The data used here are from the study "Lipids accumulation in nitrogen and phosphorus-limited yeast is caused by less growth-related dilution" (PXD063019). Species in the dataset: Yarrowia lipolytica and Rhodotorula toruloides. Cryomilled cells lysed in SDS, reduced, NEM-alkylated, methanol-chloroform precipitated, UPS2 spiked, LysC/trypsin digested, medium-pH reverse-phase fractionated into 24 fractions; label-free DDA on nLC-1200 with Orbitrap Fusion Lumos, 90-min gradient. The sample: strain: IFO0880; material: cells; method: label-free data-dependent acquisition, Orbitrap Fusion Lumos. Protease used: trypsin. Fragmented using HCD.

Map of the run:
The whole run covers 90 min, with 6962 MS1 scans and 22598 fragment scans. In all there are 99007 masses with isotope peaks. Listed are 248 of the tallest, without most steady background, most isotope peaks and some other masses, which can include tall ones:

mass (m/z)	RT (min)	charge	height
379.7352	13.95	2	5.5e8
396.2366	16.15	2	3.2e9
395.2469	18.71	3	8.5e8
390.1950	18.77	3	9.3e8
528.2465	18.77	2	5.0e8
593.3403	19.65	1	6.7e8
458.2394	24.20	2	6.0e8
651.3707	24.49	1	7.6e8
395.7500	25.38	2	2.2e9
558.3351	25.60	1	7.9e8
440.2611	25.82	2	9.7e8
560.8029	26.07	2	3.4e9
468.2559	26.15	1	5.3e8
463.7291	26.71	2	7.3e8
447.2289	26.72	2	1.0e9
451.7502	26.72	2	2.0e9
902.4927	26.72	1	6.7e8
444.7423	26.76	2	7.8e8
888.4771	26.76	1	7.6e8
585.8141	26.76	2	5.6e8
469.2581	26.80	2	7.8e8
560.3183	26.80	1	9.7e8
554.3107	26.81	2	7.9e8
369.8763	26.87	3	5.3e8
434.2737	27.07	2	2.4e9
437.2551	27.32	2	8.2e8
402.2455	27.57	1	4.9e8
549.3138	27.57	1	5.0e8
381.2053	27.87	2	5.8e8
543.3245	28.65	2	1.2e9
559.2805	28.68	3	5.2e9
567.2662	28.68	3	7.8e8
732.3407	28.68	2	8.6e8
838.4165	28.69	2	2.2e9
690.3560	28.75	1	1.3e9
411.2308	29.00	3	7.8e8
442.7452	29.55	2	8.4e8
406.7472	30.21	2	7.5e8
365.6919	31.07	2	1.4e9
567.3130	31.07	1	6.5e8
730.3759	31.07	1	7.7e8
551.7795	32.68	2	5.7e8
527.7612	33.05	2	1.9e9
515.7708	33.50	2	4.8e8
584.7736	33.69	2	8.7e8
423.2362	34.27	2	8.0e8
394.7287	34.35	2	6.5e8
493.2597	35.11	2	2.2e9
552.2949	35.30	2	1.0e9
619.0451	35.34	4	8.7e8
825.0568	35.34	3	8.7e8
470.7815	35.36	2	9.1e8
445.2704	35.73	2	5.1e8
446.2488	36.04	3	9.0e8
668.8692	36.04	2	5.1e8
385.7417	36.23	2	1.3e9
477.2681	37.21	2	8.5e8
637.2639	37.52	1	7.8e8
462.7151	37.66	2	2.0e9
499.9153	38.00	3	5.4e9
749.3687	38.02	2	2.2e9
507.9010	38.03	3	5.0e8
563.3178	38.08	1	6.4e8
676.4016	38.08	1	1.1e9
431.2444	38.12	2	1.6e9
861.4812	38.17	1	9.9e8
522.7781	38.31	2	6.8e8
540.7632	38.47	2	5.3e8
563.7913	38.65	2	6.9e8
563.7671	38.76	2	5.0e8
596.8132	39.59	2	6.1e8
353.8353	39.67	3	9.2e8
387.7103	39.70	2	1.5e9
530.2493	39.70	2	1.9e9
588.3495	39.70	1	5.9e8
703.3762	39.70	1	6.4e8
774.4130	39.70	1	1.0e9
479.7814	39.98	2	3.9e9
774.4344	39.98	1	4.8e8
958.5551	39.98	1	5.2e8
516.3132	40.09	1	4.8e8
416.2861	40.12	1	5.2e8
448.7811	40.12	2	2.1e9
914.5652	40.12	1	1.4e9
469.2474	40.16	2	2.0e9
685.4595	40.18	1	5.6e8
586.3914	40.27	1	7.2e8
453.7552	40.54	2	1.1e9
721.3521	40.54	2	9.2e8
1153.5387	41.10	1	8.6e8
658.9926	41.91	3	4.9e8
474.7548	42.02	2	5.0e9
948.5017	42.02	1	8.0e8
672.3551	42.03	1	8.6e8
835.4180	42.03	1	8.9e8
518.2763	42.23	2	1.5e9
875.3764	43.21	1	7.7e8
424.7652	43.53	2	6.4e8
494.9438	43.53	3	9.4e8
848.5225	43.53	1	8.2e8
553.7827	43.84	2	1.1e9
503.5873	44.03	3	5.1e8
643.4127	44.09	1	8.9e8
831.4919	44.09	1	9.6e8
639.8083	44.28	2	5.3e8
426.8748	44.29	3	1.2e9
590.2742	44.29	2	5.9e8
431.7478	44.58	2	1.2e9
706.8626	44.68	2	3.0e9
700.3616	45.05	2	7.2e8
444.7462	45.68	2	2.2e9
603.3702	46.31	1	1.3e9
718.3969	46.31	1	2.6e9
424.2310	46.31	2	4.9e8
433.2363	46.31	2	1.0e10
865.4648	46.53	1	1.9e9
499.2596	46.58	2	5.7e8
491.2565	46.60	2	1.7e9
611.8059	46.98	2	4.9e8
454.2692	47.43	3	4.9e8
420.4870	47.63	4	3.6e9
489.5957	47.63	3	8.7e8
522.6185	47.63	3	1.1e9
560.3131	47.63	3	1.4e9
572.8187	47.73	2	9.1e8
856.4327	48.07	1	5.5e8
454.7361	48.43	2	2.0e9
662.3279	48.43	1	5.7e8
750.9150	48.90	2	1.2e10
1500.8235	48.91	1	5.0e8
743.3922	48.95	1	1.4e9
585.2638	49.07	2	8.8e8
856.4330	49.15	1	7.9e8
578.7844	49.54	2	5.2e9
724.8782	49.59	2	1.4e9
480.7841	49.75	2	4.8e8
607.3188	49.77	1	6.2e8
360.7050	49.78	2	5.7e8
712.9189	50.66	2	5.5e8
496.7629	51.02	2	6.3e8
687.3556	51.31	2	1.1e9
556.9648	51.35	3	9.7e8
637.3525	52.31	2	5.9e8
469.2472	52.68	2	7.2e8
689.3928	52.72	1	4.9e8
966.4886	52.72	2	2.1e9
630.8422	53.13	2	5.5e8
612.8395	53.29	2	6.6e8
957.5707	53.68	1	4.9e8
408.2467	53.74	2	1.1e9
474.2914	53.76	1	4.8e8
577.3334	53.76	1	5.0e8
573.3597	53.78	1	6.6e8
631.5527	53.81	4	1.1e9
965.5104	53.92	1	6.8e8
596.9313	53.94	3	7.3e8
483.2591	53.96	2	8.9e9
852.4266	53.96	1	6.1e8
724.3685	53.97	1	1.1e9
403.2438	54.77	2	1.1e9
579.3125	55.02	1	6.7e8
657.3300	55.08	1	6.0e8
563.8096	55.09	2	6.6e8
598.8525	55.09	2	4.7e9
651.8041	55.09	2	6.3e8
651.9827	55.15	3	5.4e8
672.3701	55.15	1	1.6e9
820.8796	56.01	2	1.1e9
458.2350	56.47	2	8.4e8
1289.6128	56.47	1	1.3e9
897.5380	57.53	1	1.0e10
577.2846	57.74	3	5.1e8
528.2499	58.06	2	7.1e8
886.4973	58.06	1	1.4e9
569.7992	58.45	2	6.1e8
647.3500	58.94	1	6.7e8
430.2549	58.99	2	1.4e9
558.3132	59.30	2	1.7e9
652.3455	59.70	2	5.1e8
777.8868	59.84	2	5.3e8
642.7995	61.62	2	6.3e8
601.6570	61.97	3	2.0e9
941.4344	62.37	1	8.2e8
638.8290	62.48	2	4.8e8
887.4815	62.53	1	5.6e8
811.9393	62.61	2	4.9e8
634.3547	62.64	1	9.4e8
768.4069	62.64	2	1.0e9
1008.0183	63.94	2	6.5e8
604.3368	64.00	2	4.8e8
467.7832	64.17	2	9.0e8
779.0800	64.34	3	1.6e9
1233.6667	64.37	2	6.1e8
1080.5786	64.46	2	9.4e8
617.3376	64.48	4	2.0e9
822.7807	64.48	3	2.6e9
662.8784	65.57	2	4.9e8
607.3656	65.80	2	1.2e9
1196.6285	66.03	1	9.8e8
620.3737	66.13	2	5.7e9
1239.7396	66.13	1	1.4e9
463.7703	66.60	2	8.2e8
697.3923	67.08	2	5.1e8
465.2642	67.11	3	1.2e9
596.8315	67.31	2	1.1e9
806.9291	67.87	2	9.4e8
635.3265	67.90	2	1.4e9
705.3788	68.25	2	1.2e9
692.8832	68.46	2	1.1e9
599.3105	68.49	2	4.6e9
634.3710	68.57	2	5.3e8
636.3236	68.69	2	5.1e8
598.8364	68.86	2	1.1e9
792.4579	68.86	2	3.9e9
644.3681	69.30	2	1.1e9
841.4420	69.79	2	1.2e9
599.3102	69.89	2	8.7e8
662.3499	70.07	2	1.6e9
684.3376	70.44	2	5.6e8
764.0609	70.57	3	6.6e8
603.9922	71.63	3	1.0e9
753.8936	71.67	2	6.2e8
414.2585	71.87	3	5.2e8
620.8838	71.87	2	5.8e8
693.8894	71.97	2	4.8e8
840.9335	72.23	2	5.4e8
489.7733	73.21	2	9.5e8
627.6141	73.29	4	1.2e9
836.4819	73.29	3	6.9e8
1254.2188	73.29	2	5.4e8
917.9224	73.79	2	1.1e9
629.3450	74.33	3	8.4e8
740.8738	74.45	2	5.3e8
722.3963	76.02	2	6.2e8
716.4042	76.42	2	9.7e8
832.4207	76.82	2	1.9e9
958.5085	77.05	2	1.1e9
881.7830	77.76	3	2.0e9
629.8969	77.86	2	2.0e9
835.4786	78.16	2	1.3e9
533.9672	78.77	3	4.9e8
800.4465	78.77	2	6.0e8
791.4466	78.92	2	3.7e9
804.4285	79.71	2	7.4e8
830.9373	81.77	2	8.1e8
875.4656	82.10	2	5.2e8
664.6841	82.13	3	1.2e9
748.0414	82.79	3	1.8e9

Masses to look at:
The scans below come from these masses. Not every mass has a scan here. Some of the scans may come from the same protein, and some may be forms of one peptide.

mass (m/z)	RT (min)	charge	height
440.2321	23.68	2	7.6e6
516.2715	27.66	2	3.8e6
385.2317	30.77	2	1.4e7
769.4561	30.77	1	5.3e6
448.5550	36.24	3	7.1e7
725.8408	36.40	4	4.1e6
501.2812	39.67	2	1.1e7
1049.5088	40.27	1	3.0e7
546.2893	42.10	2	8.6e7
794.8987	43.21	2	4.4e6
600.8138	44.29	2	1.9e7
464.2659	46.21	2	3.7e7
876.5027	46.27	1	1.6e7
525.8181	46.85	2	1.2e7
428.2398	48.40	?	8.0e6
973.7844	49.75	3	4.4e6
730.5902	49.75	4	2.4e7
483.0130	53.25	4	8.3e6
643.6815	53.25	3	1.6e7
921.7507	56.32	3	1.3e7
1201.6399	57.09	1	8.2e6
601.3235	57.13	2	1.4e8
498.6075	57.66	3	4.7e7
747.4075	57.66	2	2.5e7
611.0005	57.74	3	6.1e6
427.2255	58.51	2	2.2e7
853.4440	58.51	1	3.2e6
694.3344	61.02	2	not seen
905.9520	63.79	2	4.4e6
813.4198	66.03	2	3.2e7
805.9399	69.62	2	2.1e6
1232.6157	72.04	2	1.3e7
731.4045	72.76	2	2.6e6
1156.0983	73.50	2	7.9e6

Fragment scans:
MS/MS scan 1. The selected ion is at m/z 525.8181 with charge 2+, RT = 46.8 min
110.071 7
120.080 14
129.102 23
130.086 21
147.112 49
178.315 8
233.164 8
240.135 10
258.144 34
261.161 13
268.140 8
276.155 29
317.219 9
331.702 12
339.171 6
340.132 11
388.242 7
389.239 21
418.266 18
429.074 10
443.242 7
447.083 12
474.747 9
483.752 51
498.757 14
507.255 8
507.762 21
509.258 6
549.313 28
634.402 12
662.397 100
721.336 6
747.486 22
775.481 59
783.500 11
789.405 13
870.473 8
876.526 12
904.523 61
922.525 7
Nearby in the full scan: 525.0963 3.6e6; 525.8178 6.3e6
Ion assignments: y1-H2O (129.102), y1-NH3 (130.086), y1 (147.112), y2-H2O (258.144), b2 (268.140), y2 (276.155), b6++ (331.702), b7++ (388.242), y3 (389.239), b5 (549.313), a6 (634.402), b6 (662.397), a7 (747.486), b7 (775.481), y7 (783.500), a8 (876.526), b8 (904.523)
Sequence: (-17.03)-QRAPIIIEK, 99%
Protein: Acetyl-CoA hydrolase (AAT19DRAFT_13797, A0A2T0A9S8)

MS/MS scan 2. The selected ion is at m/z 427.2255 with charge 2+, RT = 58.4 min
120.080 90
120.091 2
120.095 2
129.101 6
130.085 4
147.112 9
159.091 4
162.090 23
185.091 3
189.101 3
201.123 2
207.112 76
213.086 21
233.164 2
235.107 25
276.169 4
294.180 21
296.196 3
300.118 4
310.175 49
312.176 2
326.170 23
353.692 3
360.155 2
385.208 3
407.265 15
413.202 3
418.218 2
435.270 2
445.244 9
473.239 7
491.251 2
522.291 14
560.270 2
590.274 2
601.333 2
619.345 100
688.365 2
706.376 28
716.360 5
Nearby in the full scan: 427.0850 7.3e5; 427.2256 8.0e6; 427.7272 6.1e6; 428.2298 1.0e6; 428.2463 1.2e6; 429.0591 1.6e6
Ion assignments: imm(F) (120.080), y1-H2O (129.101), y1-NH3 (130.085), y1 (147.112), internal SP (185.091), a2 (207.112), internal PD (213.086), b2 (235.107), y2-H2O (276.169), y2 (294.180), internal SPD (300.118), y5++ (310.175), internal PDI (326.170), y6++ (353.692), y3 (407.265), internal SPDI (413.202), parent-H2O++ (418.218), internal PDIF (473.239), y4 (522.291), b5 (560.270), y5-H2O (601.333), y5 (619.345), y6-H2O (688.365), y6 (706.376)
Sequence: FSPDIFK, 95%
Protein: Acetyl-CoA hydrolase (AAT19DRAFT_13797, A0A2T0A9S8)

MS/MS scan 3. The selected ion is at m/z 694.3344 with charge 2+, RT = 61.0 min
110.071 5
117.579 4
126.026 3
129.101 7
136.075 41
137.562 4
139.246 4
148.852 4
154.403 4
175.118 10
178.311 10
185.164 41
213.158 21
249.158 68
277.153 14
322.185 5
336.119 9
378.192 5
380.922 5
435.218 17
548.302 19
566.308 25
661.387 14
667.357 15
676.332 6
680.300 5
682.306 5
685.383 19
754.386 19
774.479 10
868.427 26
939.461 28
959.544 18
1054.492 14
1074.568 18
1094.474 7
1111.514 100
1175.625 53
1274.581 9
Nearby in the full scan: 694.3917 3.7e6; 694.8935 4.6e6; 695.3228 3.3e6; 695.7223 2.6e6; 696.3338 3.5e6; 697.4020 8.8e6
Ion assignments: imm(Y) (136.075), y1 (175.118), a2 (249.158), b2 (277.153), y2 (322.185), internal YGD (336.119), y4 (566.308), y5 (667.357), y6 (754.386), y7 (868.427), y8 (939.461), y9 (1054.492), y10-NH3 (1094.474), y10 (1111.514), y11 (1274.581)
Sequence: LYGDANSTPFFR, 99%
Protein: CAF1B/HIR1 beta-propeller domain-containing protein (AAT19DRAFT_10067, A0A2T0A1S0)
Likely also present: VLTDGQLLLGSSGK, 2+, precursor 694.39. Ions: b2 (213.158), y5 (435.218), y6 (548.302), y7 (661.387), y10 (959.544), y12 (1175.625)

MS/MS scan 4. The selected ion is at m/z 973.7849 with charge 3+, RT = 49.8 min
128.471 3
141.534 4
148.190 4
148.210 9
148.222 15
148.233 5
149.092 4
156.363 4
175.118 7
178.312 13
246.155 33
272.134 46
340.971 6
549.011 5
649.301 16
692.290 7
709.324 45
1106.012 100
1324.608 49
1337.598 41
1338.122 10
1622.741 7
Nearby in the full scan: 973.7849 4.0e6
Ion assignments: y1 (175.118), y2 (246.155), b2 (272.134), b12++ (649.301), b7 (709.324), y21++ (1106.012), y26++ (1324.608), b26++ (1337.598), y16 (1622.741)
Sequence: RN(+0.98)GAPPDPYGRDPYAAGPPGGYAPYDAR, 60%
Protein: RHTO0S02e06788g1_1 (RHTO0S_02e06788g, A0A061AI23), if the peptide is right

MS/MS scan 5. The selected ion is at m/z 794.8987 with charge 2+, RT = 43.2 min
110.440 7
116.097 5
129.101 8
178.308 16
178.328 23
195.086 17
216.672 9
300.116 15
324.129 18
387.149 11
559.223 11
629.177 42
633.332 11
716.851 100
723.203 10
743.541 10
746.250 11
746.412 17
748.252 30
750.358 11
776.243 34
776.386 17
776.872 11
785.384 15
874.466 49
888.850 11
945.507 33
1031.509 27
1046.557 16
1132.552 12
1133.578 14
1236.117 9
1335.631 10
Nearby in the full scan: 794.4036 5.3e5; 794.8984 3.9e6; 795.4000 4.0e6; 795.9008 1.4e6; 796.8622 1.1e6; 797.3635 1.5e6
Ion assignments: a2 (129.101), internal PSD (300.116), internal PSDS (387.149), y6 (633.332), y15++ (716.851), y7 (746.412), y9 (874.466), y10 (945.507), y11 (1046.557), y12 (1133.578), y14 (1335.631)
Sequence: GVPSDSTAGALAQATSR, 99%
Protein: BY PROTMAP: gi|342321401|gb|EGU13335.1| putative Sulfite oxidase [Rhodotorula glutinis ATCC 204091] (FGENESH: predicted gene_2.403, A0A0K3C921)

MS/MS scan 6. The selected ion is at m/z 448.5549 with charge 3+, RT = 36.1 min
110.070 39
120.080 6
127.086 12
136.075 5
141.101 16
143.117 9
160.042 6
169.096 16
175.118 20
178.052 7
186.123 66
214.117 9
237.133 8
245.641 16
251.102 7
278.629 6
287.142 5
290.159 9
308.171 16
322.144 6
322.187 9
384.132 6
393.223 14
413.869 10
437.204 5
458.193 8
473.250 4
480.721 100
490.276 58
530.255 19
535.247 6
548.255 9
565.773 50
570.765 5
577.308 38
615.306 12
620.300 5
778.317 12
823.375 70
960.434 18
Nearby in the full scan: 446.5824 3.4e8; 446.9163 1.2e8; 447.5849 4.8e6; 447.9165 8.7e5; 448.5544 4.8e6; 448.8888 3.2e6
Ion assignments: none made
Sequence: unknown

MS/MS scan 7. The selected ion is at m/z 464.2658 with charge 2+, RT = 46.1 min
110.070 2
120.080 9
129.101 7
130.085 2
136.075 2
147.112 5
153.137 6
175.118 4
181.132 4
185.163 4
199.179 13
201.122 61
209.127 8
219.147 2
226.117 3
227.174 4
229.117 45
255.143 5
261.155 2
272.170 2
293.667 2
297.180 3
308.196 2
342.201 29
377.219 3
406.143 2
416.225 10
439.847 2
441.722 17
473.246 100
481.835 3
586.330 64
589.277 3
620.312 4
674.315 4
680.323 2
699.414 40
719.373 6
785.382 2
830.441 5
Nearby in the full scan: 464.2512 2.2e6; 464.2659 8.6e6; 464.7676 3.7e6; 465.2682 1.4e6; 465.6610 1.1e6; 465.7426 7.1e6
Ion assignments: y1 (175.118), internal IL-CO (199.179), a2 (201.122), internal IL (227.174), b2 (229.117), y2-NH3 (255.143), y2 (272.170), y6++ (293.667), b3 (342.201), y4 (416.225), y5 (473.246), y6 (586.330), y7 (699.414)
Sequence: DILIGGSPR, 99%
Protein: BY PROTMAP: gi|472584788|gb|EMS22363.1| UDP-glucose:glycoprotein glucosyltransferase [Rhodosporidium toruloides NP11] gi|647401077|emb|CDR47046.1| RHTO0S13e05138g1_1 [Rhodosporidium toruloides] (FGENESH: predicted gene_18.98, A0A0K3CW64)

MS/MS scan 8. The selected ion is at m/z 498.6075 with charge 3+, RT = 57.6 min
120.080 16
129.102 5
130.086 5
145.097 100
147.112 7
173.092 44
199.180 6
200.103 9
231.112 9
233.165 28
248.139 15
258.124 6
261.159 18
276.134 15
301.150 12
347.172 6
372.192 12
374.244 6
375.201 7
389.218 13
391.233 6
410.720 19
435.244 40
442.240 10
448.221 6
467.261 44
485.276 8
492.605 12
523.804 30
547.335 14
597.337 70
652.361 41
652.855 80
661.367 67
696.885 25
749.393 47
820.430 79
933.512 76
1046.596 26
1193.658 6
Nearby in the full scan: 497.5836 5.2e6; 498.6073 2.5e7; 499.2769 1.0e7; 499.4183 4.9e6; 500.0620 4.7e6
Ion assignments: imm(F) (120.080), y1-H2O (129.102), y1-NH3 (130.086), a2 (145.097), y1 (147.112), b2 (173.092), internal AQ (200.103), internal FI-CO (233.165), internal QF-CO (248.139), internal FI (261.159), internal QF (276.134), b3 (301.150), internal AQF (347.172), internal FIL (374.244), y6++ (375.201), internal QFI (389.218), y3 (391.233), y7++ (410.720), b4 (448.221), y8++ (467.261), parent-H2O+++ (492.605), y9++ (523.804), y4 (547.335), y10++ (597.337), y11-H2O++ (652.361), y11-NH3++ (652.855), y11++ (661.367), y12++ (696.885), y6 (749.393), y7 (820.430), y8 (933.512), y9 (1046.596), y10 (1193.658)
Sequence: TAQFILASDRPFK, 99%
Protein: BY PROTMAP: gi|472584788|gb|EMS22363.1| UDP-glucose:glycoprotein glucosyltransferase [Rhodosporidium toruloides NP11] gi|647401077|emb|CDR47046.1| RHTO0S13e05138g1_1 [Rhodosporidium toruloides] (FGENESH: predicted gene_18.98, A0A0K3CW64)

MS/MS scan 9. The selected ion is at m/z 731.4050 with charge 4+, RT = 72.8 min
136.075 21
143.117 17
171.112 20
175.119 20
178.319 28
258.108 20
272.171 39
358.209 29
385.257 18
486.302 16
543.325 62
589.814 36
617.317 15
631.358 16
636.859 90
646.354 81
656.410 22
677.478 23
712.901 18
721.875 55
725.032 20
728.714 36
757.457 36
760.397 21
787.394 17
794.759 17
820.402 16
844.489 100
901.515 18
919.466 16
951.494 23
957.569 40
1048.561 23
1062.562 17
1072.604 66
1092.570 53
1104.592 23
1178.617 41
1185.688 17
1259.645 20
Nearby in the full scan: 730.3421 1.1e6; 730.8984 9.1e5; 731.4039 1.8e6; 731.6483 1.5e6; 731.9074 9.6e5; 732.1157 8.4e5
Ion assignments: none made
Sequence: no peptide assigned

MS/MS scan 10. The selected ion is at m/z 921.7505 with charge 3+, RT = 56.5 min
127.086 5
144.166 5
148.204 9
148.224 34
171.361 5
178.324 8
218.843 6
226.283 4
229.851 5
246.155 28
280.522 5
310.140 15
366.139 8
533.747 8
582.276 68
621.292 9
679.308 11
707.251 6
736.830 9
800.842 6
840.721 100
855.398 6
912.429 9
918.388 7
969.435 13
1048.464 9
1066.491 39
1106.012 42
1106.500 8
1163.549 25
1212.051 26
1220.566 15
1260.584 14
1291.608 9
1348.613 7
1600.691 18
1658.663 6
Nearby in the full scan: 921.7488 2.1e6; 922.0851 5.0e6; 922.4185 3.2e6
Ion assignments: y2 (246.155), internal PPD (310.140), y10++ (533.747), y11++ (582.276), y5 (621.292), b14++ (736.830), b16++ (800.842), y24+++ (840.721), y7 (855.398), y8 (912.429), y9 (969.435), y10 (1066.491), y21++ (1106.012), y11 (1163.549), y23++ (1212.051), y12 (1220.566), y24++ (1260.584), y13 (1291.608), b16 (1600.691)
Sequence: N(+0.98)GAPPDPYGRDPYAAGPPGGYAPYDAR, 40%
Protein: RHTO0S02e06788g1_1 (RHTO0S_02e06788g, A0A061AI23), if the peptide is right

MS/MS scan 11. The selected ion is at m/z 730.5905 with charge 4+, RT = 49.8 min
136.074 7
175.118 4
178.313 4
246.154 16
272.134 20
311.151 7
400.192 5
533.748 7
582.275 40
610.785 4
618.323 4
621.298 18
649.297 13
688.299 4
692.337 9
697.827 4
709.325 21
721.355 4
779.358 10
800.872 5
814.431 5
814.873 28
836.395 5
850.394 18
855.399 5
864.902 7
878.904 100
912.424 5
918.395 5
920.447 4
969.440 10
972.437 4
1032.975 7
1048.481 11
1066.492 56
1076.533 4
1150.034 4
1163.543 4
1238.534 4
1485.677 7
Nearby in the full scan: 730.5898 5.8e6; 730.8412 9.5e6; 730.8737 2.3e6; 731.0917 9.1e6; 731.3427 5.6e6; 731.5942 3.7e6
Ion assignments: imm(Y) (136.074), y1 (175.118), y2 (246.154), b2 (272.134), y5++ (311.151), b4 (400.192), y10++ (533.748), y11++ (582.275), y12++ (610.785), y5 (621.298), b12++ (649.297), y6 (692.337), b13++ (697.827), b7 (709.325), b14++ (779.358), b15++ (814.873), b16++ (850.394), y7 (855.399), b17++ (878.904), y8 (912.424), b9 (969.440), b21++ (1032.975), y10-H2O (1048.481), y10 (1066.492), b23++ (1150.034), y11 (1163.543)
Sequence: RN(+0.98)GAPPDPYGRDPYAAGPPGGYAPYDAR, 98%
Protein: RHTO0S02e06788g1_1 (RHTO0S_02e06788g, A0A061AI23)

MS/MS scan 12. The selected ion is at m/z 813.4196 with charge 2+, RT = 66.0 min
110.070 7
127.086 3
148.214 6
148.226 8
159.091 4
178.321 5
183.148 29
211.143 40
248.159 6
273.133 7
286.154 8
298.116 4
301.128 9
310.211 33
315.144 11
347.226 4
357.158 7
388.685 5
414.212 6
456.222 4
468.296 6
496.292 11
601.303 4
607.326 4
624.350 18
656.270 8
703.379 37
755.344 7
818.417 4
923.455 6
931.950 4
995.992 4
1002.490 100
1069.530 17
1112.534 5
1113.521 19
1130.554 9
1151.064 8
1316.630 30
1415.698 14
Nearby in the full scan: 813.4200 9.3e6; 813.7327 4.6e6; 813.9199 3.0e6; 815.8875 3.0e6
Ion assignments: imm(W) (159.091), a2 (183.148), b2 (211.143), y2 (248.159), internal VW (286.154), b3 (310.211), internal WQ (315.144), y3 (347.226), internal PMQ (357.158), internal VWQ (414.212), a4 (468.296), b4 (496.292), b5-NH3 (607.326), b5 (624.350), internal PSDPMQ (656.270), y6 (703.379), y7 (818.417), b8 (923.455), y9 (1002.490), y10-H2O (1112.534), y10-NH3 (1113.521), y10 (1130.554), y11 (1316.630), y12 (1415.698)
Sequence: PIVWQPSDPMQVTK, 99%
Protein: BY PROTMAP: gi|342321401|gb|EGU13335.1| putative Sulfite oxidase [Rhodotorula glutinis ATCC 204091] (FGENESH: predicted gene_2.403, A0A0K3C921)

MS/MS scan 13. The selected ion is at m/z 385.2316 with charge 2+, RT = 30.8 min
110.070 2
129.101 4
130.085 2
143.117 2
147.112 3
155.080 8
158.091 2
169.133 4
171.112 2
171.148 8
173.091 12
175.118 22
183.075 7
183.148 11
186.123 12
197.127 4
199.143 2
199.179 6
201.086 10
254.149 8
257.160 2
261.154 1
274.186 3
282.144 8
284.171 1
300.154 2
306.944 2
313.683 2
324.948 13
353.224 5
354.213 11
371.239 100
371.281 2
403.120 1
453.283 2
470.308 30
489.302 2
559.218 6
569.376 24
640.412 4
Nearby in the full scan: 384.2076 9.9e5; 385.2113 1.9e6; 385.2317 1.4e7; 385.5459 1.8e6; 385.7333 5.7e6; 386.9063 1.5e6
Ion assignments: internal AV-CO (143.117), y1-NH3 (158.091), internal VP-CO (169.133), internal AV (171.112), internal VV-CO (171.148), a2 (173.091), y1 (175.118), b2-H2O (183.075), internal VP (197.127), internal VV (199.143), b2 (201.086), y2-NH3 (257.160), y2 (274.186), b3-H2O (282.144), b3 (300.154), y3-NH3 (354.213), y3 (371.239), y4-NH3 (453.283), y4 (470.308), y5 (569.376), y6 (640.412)
Sequence: EAVVPVR, 99%
Protein: BY PROTMAP: gi|472584788|gb|EMS22363.1| UDP-glucose:glycoprotein glucosyltransferase [Rhodosporidium toruloides NP11] gi|647401077|emb|CDR47046.1| RHTO0S13e05138g1_1 [Rhodosporidium toruloides] (FGENESH: predicted gene_18.98, A0A0K3CW64)

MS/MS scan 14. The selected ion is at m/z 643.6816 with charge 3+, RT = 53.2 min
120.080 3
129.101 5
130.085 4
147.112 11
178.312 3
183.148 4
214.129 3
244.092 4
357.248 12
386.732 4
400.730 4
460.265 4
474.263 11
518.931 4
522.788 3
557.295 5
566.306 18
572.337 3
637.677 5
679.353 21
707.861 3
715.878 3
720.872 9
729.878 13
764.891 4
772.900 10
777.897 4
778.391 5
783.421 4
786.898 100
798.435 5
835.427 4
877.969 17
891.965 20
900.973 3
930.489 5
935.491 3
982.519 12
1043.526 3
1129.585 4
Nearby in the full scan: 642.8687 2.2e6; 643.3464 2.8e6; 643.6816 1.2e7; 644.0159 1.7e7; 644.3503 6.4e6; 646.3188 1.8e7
Ion assignments: imm(F) (120.080), y1-H2O (129.101), y1-NH3 (130.085), y1 (147.112), b3++ (214.129), y3 (357.248), b6++ (400.730), b7++ (474.263), b8++ (522.788), b9-H2O++ (557.295), b9++ (566.306), y5 (572.337), parent-H2O+++ (637.677), b11++ (679.353), b12-H2O++ (720.872), b12++ (729.878), b13-H2O++ (777.897), b13-NH3++ (778.391), b6-NH3 (783.421), b13++ (786.898), y7 (798.435), b14++ (835.427), y15-H2O++ (877.969), b15++ (891.965), b7-NH3 (930.489), y9 (982.519), y10 (1129.585)
Sequence: RRNPYIFPSPETNPLK, 99%
Protein: BY PROTMAP: gi|472584788|gb|EMS22363.1| UDP-glucose:glycoprotein glucosyltransferase [Rhodosporidium toruloides NP11] gi|647401077|emb|CDR47046.1| RHTO0S13e05138g1_1 [Rhodosporidium toruloides] (FGENESH: predicted gene_18.98, A0A0K3CW64)

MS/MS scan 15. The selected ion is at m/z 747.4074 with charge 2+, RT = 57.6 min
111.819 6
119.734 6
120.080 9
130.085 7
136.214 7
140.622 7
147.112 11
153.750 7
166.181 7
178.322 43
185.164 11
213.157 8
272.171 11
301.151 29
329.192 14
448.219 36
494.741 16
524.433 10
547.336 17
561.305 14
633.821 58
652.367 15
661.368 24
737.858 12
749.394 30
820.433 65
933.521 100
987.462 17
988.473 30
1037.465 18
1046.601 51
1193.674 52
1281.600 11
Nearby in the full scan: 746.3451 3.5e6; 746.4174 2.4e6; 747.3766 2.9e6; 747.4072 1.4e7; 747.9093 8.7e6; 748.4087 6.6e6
The same neutral mass as scan 8, in a different charge state and at about the same time. Recurring here: that scan's y1, y4, y6, y7, y8, y9, y10 and y11++.
Ion assignments: imm(F) (120.080), y1-NH3 (130.085), y1 (147.112), b3 (301.151), b4 (448.219), y4 (547.336), b5 (561.305), y11-H2O++ (652.367), y11++ (661.368), y6 (749.394), y7 (820.433), y8 (933.521), y9 (1046.601), y10 (1193.674)
Sequence: TAQFILASDRPFK, 99%
Protein: BY PROTMAP: gi|472584788|gb|EMS22363.1| UDP-glucose:glycoprotein glucosyltransferase [Rhodosporidium toruloides NP11] gi|647401077|emb|CDR47046.1| RHTO0S13e05138g1_1 [Rhodosporidium toruloides] (FGENESH: predicted gene_18.98, A0A0K3CW64)

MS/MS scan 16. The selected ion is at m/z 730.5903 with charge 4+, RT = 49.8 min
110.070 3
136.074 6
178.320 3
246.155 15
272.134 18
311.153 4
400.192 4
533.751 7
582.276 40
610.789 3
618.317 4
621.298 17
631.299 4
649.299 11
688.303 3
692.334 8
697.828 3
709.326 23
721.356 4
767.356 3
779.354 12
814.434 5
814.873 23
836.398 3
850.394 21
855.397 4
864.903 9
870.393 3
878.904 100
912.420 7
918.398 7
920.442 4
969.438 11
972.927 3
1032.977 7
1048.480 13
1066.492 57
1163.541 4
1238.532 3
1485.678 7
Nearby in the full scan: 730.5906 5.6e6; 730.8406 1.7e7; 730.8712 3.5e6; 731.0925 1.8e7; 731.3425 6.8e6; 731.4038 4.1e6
Same precursor as scan 11 and at about the same time. Shared peaks include scan 11's y6, y7, y8, y10, y10++, y11, y11++ and y12++.
Ion assignments: imm(Y) (136.074), y2 (246.155), b2 (272.134), y5++ (311.153), b4 (400.192), y10++ (533.751), y11++ (582.276), y12++ (610.789), y5 (621.298), b12++ (649.299), y6 (692.334), b13++ (697.828), b7 (709.326), b14++ (779.354), b15++ (814.873), b16++ (850.394), y7 (855.397), b17-NH3++ (870.393), b17++ (878.904), y8 (912.420), b9 (969.438), b21++ (1032.977), y10-H2O (1048.480), y10 (1066.492), y11 (1163.541)
Sequence: RN(+0.98)GAPPDPYGRDPYAAGPPGGYAPYDAR, 98%
Protein: RHTO0S02e06788g1_1 (RHTO0S_02e06788g, A0A061AI23)

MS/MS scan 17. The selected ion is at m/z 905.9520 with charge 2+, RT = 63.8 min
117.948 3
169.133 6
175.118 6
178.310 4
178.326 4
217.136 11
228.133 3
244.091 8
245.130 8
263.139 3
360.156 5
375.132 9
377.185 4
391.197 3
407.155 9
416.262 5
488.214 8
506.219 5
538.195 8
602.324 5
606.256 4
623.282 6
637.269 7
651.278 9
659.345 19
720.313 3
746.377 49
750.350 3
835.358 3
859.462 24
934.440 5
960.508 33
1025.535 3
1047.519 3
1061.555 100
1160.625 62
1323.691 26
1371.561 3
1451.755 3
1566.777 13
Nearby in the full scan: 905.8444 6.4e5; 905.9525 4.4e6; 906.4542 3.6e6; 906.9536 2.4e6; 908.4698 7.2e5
Ion assignments: y1 (175.118), a2 (217.136), internal DQ (244.091), b2 (245.130), internal YV (263.139), b3 (360.156), internal MDQ (375.132), internal QYV (391.197), internal DQY (407.155), y3 (416.262), b4 (488.214), internal MDQY (538.195), y5 (602.324), a5 (623.282), b5 (651.278), y6 (659.345), y7 (746.377), b6 (750.350), y8 (859.462), b8-H2O (934.440), y9 (960.508), b9-H2O (1047.519), y10 (1061.555), y11 (1160.625), y12 (1323.691), y13 (1451.755), y14 (1566.777)
Sequence: IMDQYVTTLSGGELQR, 99%
Protein: Translation initiation factor RLI1 (Rt10032_c04g2133, A0A511KDU7)

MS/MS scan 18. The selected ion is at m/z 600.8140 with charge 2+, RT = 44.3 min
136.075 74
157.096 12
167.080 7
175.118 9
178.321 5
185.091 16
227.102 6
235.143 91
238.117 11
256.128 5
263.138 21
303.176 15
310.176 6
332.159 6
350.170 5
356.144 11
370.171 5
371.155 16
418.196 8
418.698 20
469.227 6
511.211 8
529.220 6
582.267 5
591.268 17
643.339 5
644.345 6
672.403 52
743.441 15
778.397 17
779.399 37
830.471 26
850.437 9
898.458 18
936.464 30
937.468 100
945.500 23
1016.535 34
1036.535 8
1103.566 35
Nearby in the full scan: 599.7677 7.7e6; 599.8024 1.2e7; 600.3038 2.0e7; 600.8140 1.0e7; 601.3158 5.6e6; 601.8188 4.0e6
Ion assignments: a2 (157.096), b2-H2O (167.080), y1 (175.118), b2 (185.091), b3-H2O (238.117), b3 (256.128), b4 (371.155), b6-H2O (511.211), b6 (529.220), y6 (672.403), y7 (743.441), y8 (830.471), y9 (945.500), y10 (1016.535), y11 (1103.566)
Sequence: PSADSAPSLLSR, 99%
Protein: Uncharacterized protein (FGENESH: predicted gene_2.336, A0A0K3CDS5)

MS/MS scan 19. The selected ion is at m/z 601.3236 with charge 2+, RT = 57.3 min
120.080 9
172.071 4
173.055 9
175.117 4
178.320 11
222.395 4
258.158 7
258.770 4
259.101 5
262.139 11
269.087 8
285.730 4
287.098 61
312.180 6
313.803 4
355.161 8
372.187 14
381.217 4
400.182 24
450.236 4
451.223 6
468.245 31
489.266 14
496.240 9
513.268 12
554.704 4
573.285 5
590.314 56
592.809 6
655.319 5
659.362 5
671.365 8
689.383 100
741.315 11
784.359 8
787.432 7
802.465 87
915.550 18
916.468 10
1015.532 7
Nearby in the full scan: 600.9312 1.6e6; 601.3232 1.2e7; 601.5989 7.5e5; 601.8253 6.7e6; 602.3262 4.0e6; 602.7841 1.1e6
Ion assignments: internal GN (172.071), b2 (173.055), a3 (259.101), y2 (262.139), b3-H2O (269.087), b3 (287.098), a4 (372.187), b4 (400.182), y5 (489.266), b5-NH3 (496.240), b5 (513.268), y6-NH3 (573.285), y6 (590.314), parent-NH3++ (592.809), y7-H2O (671.365), y7 (689.383), y8 (802.465), y9 (915.550)
Sequence: DGNLLVTGGLDK, 99%
Protein: Pre-mRNA-processing factor 19 (FGENESH: predicted gene_1.769, A0A0K3C7T7)

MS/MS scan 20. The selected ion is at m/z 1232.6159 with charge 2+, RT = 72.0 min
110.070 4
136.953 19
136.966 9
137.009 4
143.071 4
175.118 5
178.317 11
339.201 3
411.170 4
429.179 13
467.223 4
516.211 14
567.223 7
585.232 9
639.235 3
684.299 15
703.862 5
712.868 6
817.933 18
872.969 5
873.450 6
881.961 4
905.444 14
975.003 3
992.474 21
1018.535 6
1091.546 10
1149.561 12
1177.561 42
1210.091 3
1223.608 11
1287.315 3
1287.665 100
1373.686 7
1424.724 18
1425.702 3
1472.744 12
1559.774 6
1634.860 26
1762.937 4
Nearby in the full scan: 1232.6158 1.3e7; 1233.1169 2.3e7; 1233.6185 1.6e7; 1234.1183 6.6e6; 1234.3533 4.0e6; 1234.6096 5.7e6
Ion assignments: imm(H) (110.070), y1 (175.118), internal QPL (339.201), b3-H2O (411.170), b3 (429.179), y3 (467.223), b4 (516.211), b5-H2O (585.232), b6-H2O (684.299), y13-H2O++ (703.862), y13++ (712.868), y15++ (817.933), y16-NH3++ (873.450), y16++ (881.961), y8 (905.444), y18++ (975.003), y9 (992.474), y19++ (1018.535), y10 (1091.546), a10 (1149.561), b10 (1177.561), parent-H2O++ (1223.608), y12 (1287.665), b12 (1373.686), y13 (1424.724), b13 (1472.744), b14 (1559.774), y15 (1634.860)
Sequence: C(+125.05)SISSVQPLHPVVSPAGNVYER, 99%
Protein: Pre-mRNA-processing factor 19 (FGENESH: predicted gene_1.769, A0A0K3C7T7)

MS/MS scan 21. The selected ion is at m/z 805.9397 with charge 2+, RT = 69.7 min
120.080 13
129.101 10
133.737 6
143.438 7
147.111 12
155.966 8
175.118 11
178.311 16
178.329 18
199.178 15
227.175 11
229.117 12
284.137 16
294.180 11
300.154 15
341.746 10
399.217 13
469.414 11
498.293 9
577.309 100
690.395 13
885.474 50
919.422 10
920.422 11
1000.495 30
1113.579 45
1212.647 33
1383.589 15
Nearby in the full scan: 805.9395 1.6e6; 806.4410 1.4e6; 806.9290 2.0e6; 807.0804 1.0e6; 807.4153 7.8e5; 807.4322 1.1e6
Ion assignments: y1 (175.118), b2 (229.117), b3 (300.154), b4 (399.217), b5 (498.293), y8 (885.474), y9 (1000.495), y10 (1113.579), y11 (1212.647)
Sequence: EVAVVIDPATELAQR, 99%
Protein: BY PROTMAP: gi|472584788|gb|EMS22363.1| UDP-glucose:glycoprotein glucosyltransferase [Rhodosporidium toruloides NP11] gi|647401077|emb|CDR47046.1| RHTO0S13e05138g1_1 [Rhodosporidium toruloides] (FGENESH: predicted gene_18.98, A0A0K3CW64)

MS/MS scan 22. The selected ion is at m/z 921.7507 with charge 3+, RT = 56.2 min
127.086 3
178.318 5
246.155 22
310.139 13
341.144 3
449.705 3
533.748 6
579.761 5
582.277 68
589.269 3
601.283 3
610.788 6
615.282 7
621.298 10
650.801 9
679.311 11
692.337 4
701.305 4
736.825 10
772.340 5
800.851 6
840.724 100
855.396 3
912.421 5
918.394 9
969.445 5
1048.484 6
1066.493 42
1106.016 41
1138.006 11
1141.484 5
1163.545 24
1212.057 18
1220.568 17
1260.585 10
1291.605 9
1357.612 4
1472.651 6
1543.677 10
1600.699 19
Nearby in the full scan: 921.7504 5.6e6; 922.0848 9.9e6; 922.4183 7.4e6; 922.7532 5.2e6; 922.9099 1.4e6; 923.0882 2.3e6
Against scan 16, this peptide measures about 156.10 Da lighter. The peaks in common include that scan's y6, y7, y8, y10, y10++, y11, y11++ and y12++. Moved by the same mass, divided by the ion's charge: scan 16's b14++ to 701.305 (b13++ here), b15++ to 736.825 (b14++ here), b16++ to 772.340 (b15++ here), b17++ to 800.851 (b16++ here).
Ion assignments: y2 (246.155), internal PPD (310.139), b4 (341.144), y10++ (533.748), y11++ (582.277), internal PYGRD (589.269), y12++ (610.788), y5 (621.298), y6 (692.337), b13++ (701.305), b14++ (736.825), b15++ (772.340), b16++ (800.851), y24+++ (840.724), y7 (855.396), y8 (912.421), y9 (969.445), y10-H2O (1048.484), y10 (1066.493), y21++ (1106.016), b11 (1141.484), y11 (1163.545), y23++ (1212.057), y12 (1220.568), y24++ (1260.585), y13 (1291.605), b14 (1472.651), b15 (1543.677), b16 (1600.699)
Sequence: N(+0.98)GAPPDPYGRDPYAAGPPGGYAPYDAR, 95%
Protein: RHTO0S02e06788g1_1 (RHTO0S_02e06788g, A0A061AI23)

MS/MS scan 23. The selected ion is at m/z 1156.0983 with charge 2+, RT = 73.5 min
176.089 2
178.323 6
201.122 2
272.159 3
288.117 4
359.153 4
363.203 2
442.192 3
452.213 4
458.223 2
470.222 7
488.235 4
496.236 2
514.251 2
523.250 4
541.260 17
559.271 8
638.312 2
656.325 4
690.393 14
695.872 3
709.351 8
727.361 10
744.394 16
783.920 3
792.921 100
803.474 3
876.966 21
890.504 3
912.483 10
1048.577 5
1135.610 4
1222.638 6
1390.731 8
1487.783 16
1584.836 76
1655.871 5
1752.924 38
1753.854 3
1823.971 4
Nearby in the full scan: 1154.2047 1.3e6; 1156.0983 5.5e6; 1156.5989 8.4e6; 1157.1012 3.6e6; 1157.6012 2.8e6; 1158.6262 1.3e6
Ion assignments: b2 (201.122), b3 (272.159), internal ASE (288.117), internal ASEA (359.153), internal PAPP (363.203), b5-H2O (470.222), b5 (488.235), b6-H2O (541.260), b6 (559.271), b7-H2O (638.312), b7 (656.325), y6 (690.393), y14++ (695.872), b8-H2O (709.351), b8 (727.361), y15++ (744.394), y16-H2O++ (783.920), y16++ (792.921), y7 (803.474), y18++ (876.966), y8 (890.504), y19++ (912.483), y10 (1048.577), y11 (1135.610), y12 (1222.638), y14 (1390.731), y15 (1487.783), y16 (1584.836), y17 (1655.871), y18 (1752.924), y19 (1823.971)
Sequence: TVASEAPAPPPASSSASLPSLFAR, 99%
Protein: CAF1B/HIR1 beta-propeller domain-containing protein (AAT19DRAFT_10067, A0A2T0A1S0)

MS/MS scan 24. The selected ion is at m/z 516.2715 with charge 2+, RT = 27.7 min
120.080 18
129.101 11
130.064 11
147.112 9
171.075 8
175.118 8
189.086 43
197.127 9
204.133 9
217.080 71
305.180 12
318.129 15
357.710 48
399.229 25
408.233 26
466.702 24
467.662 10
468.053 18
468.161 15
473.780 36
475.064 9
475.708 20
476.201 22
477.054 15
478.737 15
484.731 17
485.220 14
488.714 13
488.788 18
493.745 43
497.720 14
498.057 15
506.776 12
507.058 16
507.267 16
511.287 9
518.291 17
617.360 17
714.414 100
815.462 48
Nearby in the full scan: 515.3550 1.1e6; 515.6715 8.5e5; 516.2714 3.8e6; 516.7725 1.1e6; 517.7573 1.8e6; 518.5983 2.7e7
Ion assignments: y1-H2O (129.101), y1 (147.112), a2 (189.086), internal PV (197.127), y2 (204.133), b2 (217.080), y3 (305.180), b3 (318.129), y7++ (357.710), y8-H2O++ (399.229), y8++ (408.233), parent-H2O++ (507.267), internal PVNVT (511.287), y5 (518.291), y6 (617.360), y7 (714.414), y8 (815.462)
Sequence: SETPVNVTGK, 99%
Protein: BY PROTMAP: gi|342321401|gb|EGU13335.1| putative Sulfite oxidase [Rhodotorula glutinis ATCC 204091] (FGENESH: predicted gene_2.403, A0A0K3C921)

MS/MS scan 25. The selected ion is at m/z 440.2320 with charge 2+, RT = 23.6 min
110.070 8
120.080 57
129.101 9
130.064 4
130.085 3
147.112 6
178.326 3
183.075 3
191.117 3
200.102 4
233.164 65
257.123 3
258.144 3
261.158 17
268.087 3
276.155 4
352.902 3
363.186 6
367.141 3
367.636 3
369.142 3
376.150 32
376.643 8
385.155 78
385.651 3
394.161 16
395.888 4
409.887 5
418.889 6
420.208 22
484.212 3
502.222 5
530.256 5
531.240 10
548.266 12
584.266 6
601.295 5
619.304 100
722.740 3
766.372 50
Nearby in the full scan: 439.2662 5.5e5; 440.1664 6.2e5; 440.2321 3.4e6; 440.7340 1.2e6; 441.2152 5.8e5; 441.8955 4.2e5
Ion assignments: imm(F) (120.080), y1-H2O (129.101), y1-NH3 (130.085), y1 (147.112), internal AQ (200.102), a2 (233.164), internal AQG (257.123), y2-H2O (258.144), b2 (261.158), y2 (276.155), y3 (363.186), y4 (420.208), y5-H2O (530.256), y5-NH3 (531.240), y5 (548.266), y6-H2O (601.295), y6 (619.304), y7 (766.372)
Sequence: LFAQGSEK, 99%
Protein: BY PROTMAP: gi|342321355|gb|EGU13289.1| ADP-ribose pyrophosphatase [Rhodotorula glutinis ATCC 204091] (FGENESH: predicted gene_9.212, A0A0K3CKN4)

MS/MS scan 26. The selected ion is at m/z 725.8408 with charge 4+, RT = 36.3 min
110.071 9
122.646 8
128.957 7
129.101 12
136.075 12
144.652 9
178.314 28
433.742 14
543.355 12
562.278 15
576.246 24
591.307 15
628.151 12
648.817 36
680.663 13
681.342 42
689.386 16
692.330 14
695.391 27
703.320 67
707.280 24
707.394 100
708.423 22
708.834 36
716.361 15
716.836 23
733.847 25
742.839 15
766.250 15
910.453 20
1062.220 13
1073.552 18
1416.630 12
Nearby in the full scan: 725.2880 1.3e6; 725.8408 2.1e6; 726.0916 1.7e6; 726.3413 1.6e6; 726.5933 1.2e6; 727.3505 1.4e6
Ion assignments: none made
Sequence: not identified

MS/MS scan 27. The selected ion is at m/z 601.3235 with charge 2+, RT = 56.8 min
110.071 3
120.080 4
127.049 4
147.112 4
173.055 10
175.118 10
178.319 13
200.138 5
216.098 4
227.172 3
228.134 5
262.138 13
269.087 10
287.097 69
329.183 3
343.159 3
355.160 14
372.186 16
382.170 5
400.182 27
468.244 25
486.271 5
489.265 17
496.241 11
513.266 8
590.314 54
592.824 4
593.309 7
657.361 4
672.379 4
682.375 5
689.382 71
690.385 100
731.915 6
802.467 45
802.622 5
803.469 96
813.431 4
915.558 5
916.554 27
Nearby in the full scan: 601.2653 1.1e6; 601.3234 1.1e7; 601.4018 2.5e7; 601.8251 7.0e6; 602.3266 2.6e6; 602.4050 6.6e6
Same precursor as scan 19. Recurring here: scan 19's b4, b5, y2, y5, y6, y7, y8 and y9.
Ion assignments: y1 (147.112), b2 (173.055), internal NL-CO (200.138), internal TGG (216.098), internal NL (228.134), y2 (262.138), b3-H2O (269.087), b3 (287.097), internal TGGL (329.183), internal GGLD (343.159), a4 (372.186), b4-H2O (382.170), b4 (400.182), y5 (489.265), b5-NH3 (496.241), b5 (513.266), y6 (590.314), y7 (689.382), y8 (802.467), y9 (915.558)
Sequence: DGNLLVTGGLDK, 99%
Protein: Pre-mRNA-processing factor 19 (FGENESH: predicted gene_1.769, A0A0K3C7T7)

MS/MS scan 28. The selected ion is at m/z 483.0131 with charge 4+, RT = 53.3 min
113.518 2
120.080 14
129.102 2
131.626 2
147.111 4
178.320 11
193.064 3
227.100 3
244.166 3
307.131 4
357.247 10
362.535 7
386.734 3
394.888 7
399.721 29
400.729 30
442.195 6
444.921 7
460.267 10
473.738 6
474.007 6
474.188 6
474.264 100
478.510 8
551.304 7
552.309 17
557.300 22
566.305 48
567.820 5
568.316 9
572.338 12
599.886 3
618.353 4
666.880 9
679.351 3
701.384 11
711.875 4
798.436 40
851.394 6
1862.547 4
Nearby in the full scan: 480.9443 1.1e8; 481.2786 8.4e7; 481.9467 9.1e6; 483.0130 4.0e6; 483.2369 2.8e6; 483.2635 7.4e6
Same neutral mass as scan 14, in a different charge state and at about the same time. The peaks in common include that scan's b6++, b7++, b9++, b11++, y1, y3, y5 and y7.
Ion assignments: imm(F) (120.080), y1-H2O (129.102), y1 (147.111), y3 (357.247), y7++ (399.721), b6++ (400.729), internal PETN (442.195), b7++ (474.264), parent-H2O++++ (478.510), b9-H2O++ (557.300), b9++ (566.305), y5 (572.338), b11++ (679.351), y6 (701.384), y7 (798.436)
Sequence: RRNPYIFPSPETNPLK, 90%
Protein: BY PROTMAP: gi|472584788|gb|EMS22363.1| UDP-glucose:glycoprotein glucosyltransferase [Rhodosporidium toruloides NP11] gi|647401077|emb|CDR47046.1| RHTO0S13e05138g1_1 [Rhodosporidium toruloides] (FGENESH: predicted gene_18.98, A0A0K3CW64)

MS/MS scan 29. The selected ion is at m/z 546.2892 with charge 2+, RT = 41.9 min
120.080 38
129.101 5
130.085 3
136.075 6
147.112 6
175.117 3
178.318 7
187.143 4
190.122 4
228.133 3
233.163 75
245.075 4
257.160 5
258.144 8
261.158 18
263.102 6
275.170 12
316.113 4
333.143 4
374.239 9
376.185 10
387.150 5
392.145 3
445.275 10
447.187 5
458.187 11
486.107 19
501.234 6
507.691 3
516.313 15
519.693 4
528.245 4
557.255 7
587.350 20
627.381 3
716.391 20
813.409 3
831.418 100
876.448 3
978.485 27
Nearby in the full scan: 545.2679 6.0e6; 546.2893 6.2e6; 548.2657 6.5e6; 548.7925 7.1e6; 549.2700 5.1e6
Ion assignments: imm(F) (120.080), y1-H2O (129.101), y1-NH3 (130.085), y1 (147.112), internal VQ (228.133), a2 (233.163), internal DE (245.075), y2-H2O (257.160), y2-NH3 (258.144), b2 (261.158), internal FD (263.102), y2 (275.170), internal DEA (316.113), y3 (374.239), b3 (376.185), internal DEAA (387.150), internal FDE (392.145), y4 (445.275), y5 (516.313), y6 (587.350), y7 (716.391), y8-H2O (813.409), y8 (831.418), y9 (978.485)
Sequence: LFDEAAAVQK, 99%
Protein: BY PROTMAP: gi|472584912|gb|EMS22487.1| vacuolar protein sorting-associated protein VPS5 [Rhodosporidium toruloides NP11] gi|647400952|emb|CDR46828.1| RHTO0S13e02322g1_1 [Rhodosporidium toruloides] (FGENESH: predicted gene_16.153, A0A0K3CVC8)

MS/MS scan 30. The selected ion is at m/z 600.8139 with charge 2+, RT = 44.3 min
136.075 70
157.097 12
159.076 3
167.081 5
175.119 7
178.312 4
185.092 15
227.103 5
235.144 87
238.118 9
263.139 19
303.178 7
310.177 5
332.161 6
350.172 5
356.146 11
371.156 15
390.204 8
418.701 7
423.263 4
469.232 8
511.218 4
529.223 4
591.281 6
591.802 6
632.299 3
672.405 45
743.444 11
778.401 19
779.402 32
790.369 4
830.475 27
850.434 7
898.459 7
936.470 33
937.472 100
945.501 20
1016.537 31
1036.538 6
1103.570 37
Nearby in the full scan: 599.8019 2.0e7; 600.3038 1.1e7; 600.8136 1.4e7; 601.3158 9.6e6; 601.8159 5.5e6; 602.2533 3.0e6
The same precursor as scan 18 and at about the same time. The peaks in common include that scan's b6, y1, y6, y7, y8, y9, y10 and y11.
Ion assignments: a2 (157.097), b2-H2O (167.081), y1 (175.119), b2 (185.092), b3-H2O (238.118), b4 (371.156), b6-H2O (511.218), b6 (529.223), y6 (672.405), y7 (743.444), y8 (830.475), y9 (945.501), y10 (1016.537), y11 (1103.570)
Sequence: PSADSAPSLLSR, 99%
Protein: Uncharacterized protein (FGENESH: predicted gene_2.336, A0A0K3CDS5)

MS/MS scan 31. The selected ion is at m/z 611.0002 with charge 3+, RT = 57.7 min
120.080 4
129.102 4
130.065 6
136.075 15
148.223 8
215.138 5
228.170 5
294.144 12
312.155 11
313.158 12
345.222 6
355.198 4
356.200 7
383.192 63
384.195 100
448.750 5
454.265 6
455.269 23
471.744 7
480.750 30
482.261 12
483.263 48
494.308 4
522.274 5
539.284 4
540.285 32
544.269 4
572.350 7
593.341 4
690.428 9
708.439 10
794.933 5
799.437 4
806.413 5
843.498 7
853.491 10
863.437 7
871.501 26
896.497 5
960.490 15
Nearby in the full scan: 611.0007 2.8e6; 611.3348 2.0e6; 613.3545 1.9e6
Ion assignments: imm(Y) (136.075), a2 (215.138), y3 (345.222), y9-CH4SO++ (448.750), y9-H2O++ (471.744), y9++ (480.750), b4-H2O (494.308), y5 (572.350), b6-H2O (690.428), b6 (708.439), y14++ (794.933), y8-CH4SO (799.437), y7 (806.413), b7-H2O (853.491), y8 (863.437), b7 (871.501), y9-CH4SO (896.497), y9 (960.490)
Sequence: ELLRPVYPGSM(+15.99)NLVAR, 90%
Protein: BY PROTMAP: gi|472584788|gb|EMS22363.1| UDP-glucose:glycoprotein glucosyltransferase [Rhodosporidium toruloides NP11] gi|647401077|emb|CDR47046.1| RHTO0S13e05138g1_1 [Rhodosporidium toruloides] (FGENESH: predicted gene_18.98, A0A0K3CW64)

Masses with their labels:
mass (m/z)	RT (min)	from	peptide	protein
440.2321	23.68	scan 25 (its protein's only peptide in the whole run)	LFAQGSEK	BY PROTMAP: gi|342321355|gb|EGU13289.1| ADP-ribose pyrophosphatase [Rhodotorula glutinis ATCC 204091] (A0A0K3CKN4) (rests on one peptide)
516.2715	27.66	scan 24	SETPVNVTGK	BY PROTMAP: gi|342321401|gb|EGU13335.1| putative Sulfite oxidase [Rhodotorula glutinis ATCC 204091] (A0A0K3C921)
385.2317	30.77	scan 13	EAVVPVR	BY PROTMAP: gi|472584788|gb|EMS22363.1| UDP-glucose:glycoprotein glucosyltransferase [Rhodosporidium toruloides NP11] gi|647401077|emb|CDR47046.1| RHTO0S13e05138g1_1 [Rhodosporidium toruloides] (A0A0K3CW64)
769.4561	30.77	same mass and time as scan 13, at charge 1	EAVVPVR	BY PROTMAP: gi|472584788|gb|EMS22363.1| UDP-glucose:glycoprotein glucosyltransferase [Rhodosporidium toruloides NP11] gi|647401077|emb|CDR47046.1| RHTO0S13e05138g1_1 [Rhodosporidium toruloides] (A0A0K3CW64)
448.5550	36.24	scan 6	unassigned	-
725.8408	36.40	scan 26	unassigned	-
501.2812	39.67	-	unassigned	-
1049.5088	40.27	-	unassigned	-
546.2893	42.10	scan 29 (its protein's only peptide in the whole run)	LFDEAAAVQK	BY PROTMAP: gi|472584912|gb|EMS22487.1| vacuolar protein sorting-associated protein VPS5 [Rhodosporidium toruloides NP11] gi|647400952|emb|CDR46828.1| RHTO0S13e02322g1_1 [Rhodosporidium toruloides] (A0A0K3CVC8) (rests on one peptide)
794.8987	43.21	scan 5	GVPSDSTAGALAQATSR	BY PROTMAP: gi|342321401|gb|EGU13335.1| putative Sulfite oxidase [Rhodotorula glutinis ATCC 204091] (A0A0K3C921)
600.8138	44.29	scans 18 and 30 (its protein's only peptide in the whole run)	PSADSAPSLLSR	Uncharacterized protein (A0A0K3CDS5) (rests on one peptide)
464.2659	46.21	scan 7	DILIGGSPR	BY PROTMAP: gi|472584788|gb|EMS22363.1| UDP-glucose:glycoprotein glucosyltransferase [Rhodosporidium toruloides NP11] gi|647401077|emb|CDR47046.1| RHTO0S13e05138g1_1 [Rhodosporidium toruloides] (A0A0K3CW64)
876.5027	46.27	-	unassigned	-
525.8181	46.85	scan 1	(-17.03)-QRAPIIIEK	Acetyl-CoA hydrolase (A0A2T0A9S8)
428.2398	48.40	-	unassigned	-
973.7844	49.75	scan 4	RN(+0.98)GAPPDPYGRDPYAAGPPGGYAPYDAR (uncertain)	RHTO0S02e06788g1_1 (A0A061AI23), if the peptide is right
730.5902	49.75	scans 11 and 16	RN(+0.98)GAPPDPYGRDPYAAGPPGGYAPYDAR	RHTO0S02e06788g1_1 (A0A061AI23)
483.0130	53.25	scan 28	RRNPYIFPSPETNPLK	BY PROTMAP: gi|472584788|gb|EMS22363.1| UDP-glucose:glycoprotein glucosyltransferase [Rhodosporidium toruloides NP11] gi|647401077|emb|CDR47046.1| RHTO0S13e05138g1_1 [Rhodosporidium toruloides] (A0A0K3CW64)
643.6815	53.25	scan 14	RRNPYIFPSPETNPLK	BY PROTMAP: gi|472584788|gb|EMS22363.1| UDP-glucose:glycoprotein glucosyltransferase [Rhodosporidium toruloides NP11] gi|647401077|emb|CDR47046.1| RHTO0S13e05138g1_1 [Rhodosporidium toruloides] (A0A0K3CW64)
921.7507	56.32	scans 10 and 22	N(+0.98)GAPPDPYGRDPYAAGPPGGYAPYDAR	RHTO0S02e06788g1_1 (A0A061AI23)
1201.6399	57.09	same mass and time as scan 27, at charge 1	DGNLLVTGGLDK	Pre-mRNA-processing factor 19 (A0A0K3C7T7)
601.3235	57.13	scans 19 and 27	DGNLLVTGGLDK	Pre-mRNA-processing factor 19 (A0A0K3C7T7)
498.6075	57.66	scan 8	TAQFILASDRPFK	BY PROTMAP: gi|472584788|gb|EMS22363.1| UDP-glucose:glycoprotein glucosyltransferase [Rhodosporidium toruloides NP11] gi|647401077|emb|CDR47046.1| RHTO0S13e05138g1_1 [Rhodosporidium toruloides] (A0A0K3CW64)
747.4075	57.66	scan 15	TAQFILASDRPFK	BY PROTMAP: gi|472584788|gb|EMS22363.1| UDP-glucose:glycoprotein glucosyltransferase [Rhodosporidium toruloides NP11] gi|647401077|emb|CDR47046.1| RHTO0S13e05138g1_1 [Rhodosporidium toruloides] (A0A0K3CW64)
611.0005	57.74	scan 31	ELLRPVYPGSM(+15.99)NLVAR	BY PROTMAP: gi|472584788|gb|EMS22363.1| UDP-glucose:glycoprotein glucosyltransferase [Rhodosporidium toruloides NP11] gi|647401077|emb|CDR47046.1| RHTO0S13e05138g1_1 [Rhodosporidium toruloides] (A0A0K3CW64)
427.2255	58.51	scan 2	FSPDIFK	Acetyl-CoA hydrolase (A0A2T0A9S8)
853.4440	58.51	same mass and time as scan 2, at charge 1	FSPDIFK	Acetyl-CoA hydrolase (A0A2T0A9S8)
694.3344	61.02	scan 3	LYGDANSTPFFR	CAF1B/HIR1 beta-propeller domain-containing protein (A0A2T0A1S0)
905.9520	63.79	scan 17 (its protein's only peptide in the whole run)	IMDQYVTTLSGGELQR	Translation initiation factor RLI1 (A0A511KDU7) (rests on one peptide)
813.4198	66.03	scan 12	PIVWQPSDPMQVTK	BY PROTMAP: gi|342321401|gb|EGU13335.1| putative Sulfite oxidase [Rhodotorula glutinis ATCC 204091] (A0A0K3C921)
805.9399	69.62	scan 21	EVAVVIDPATELAQR	BY PROTMAP: gi|472584788|gb|EMS22363.1| UDP-glucose:glycoprotein glucosyltransferase [Rhodosporidium toruloides NP11] gi|647401077|emb|CDR47046.1| RHTO0S13e05138g1_1 [Rhodosporidium toruloides] (A0A0K3CW64)
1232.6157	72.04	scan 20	C(+125.05)SISSVQPLHPVVSPAGNVYER	Pre-mRNA-processing factor 19 (A0A0K3C7T7)
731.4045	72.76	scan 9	unassigned	-
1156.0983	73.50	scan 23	TVASEAPAPPPASSSASLPSLFAR	CAF1B/HIR1 beta-propeller domain-containing protein (A0A2T0A1S0)

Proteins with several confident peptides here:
- Scans 1 and 2: 2 peptides of Acetyl-CoA hydrolase (AAT19DRAFT_13797, A0A2T0A9S8). These scans cover residues 340-346 and 473-481 of its 536 residues.
- Scans 3 and 23: 2 peptides of CAF1B/HIR1 beta-propeller domain-containing protein (AAT19DRAFT_10067, A0A2T0A1S0). These scans cover residues 526-537 and 801-824 of its 880 residues.
- Scans 5, 12 and 24: 3 peptides of BY PROTMAP: gi|342321401|gb|EGU13335.1| putative Sulfite oxidase [Rhodotorula glutinis ATCC 204091] (FGENESH: predicted gene_2.403, A0A0K3C921). These scans cover residues 102-115, 1345-1361 and 1525-1534 of its 1623 residues.
- Scans 7, 8, 13, 14, 15, 21, 28 and 31: 6 peptides of BY PROTMAP: gi|472584788|gb|EMS22363.1| UDP-glucose:glycoprotein glucosyltransferase [Rhodosporidium toruloides NP11] gi|647401077|emb|CDR47046.1| RHTO0S13e05138g1_1 [Rhodosporidium toruloides] (FGENESH: predicted gene_18.98, A0A0K3CW64). These scans cover residues 154-160, 374-386, 477-485, 536-551, 767-782 and 1072-1086 of its 1693 residues.
- Scans 11, 16 and 22: 2 peptides of RHTO0S02e06788g1_1 (RHTO0S_02e06788g, A0A061AI23). These scans cover residues 474-501 of its 529 residues. Scans 4 and 10 may belong here too.
- Scans 19, 20 and 27: 2 peptides of Pre-mRNA-processing factor 19 (FGENESH: predicted gene_1.769, A0A0K3C7T7). These scans cover residues 5-26 and 230-241 of its 1389 residues.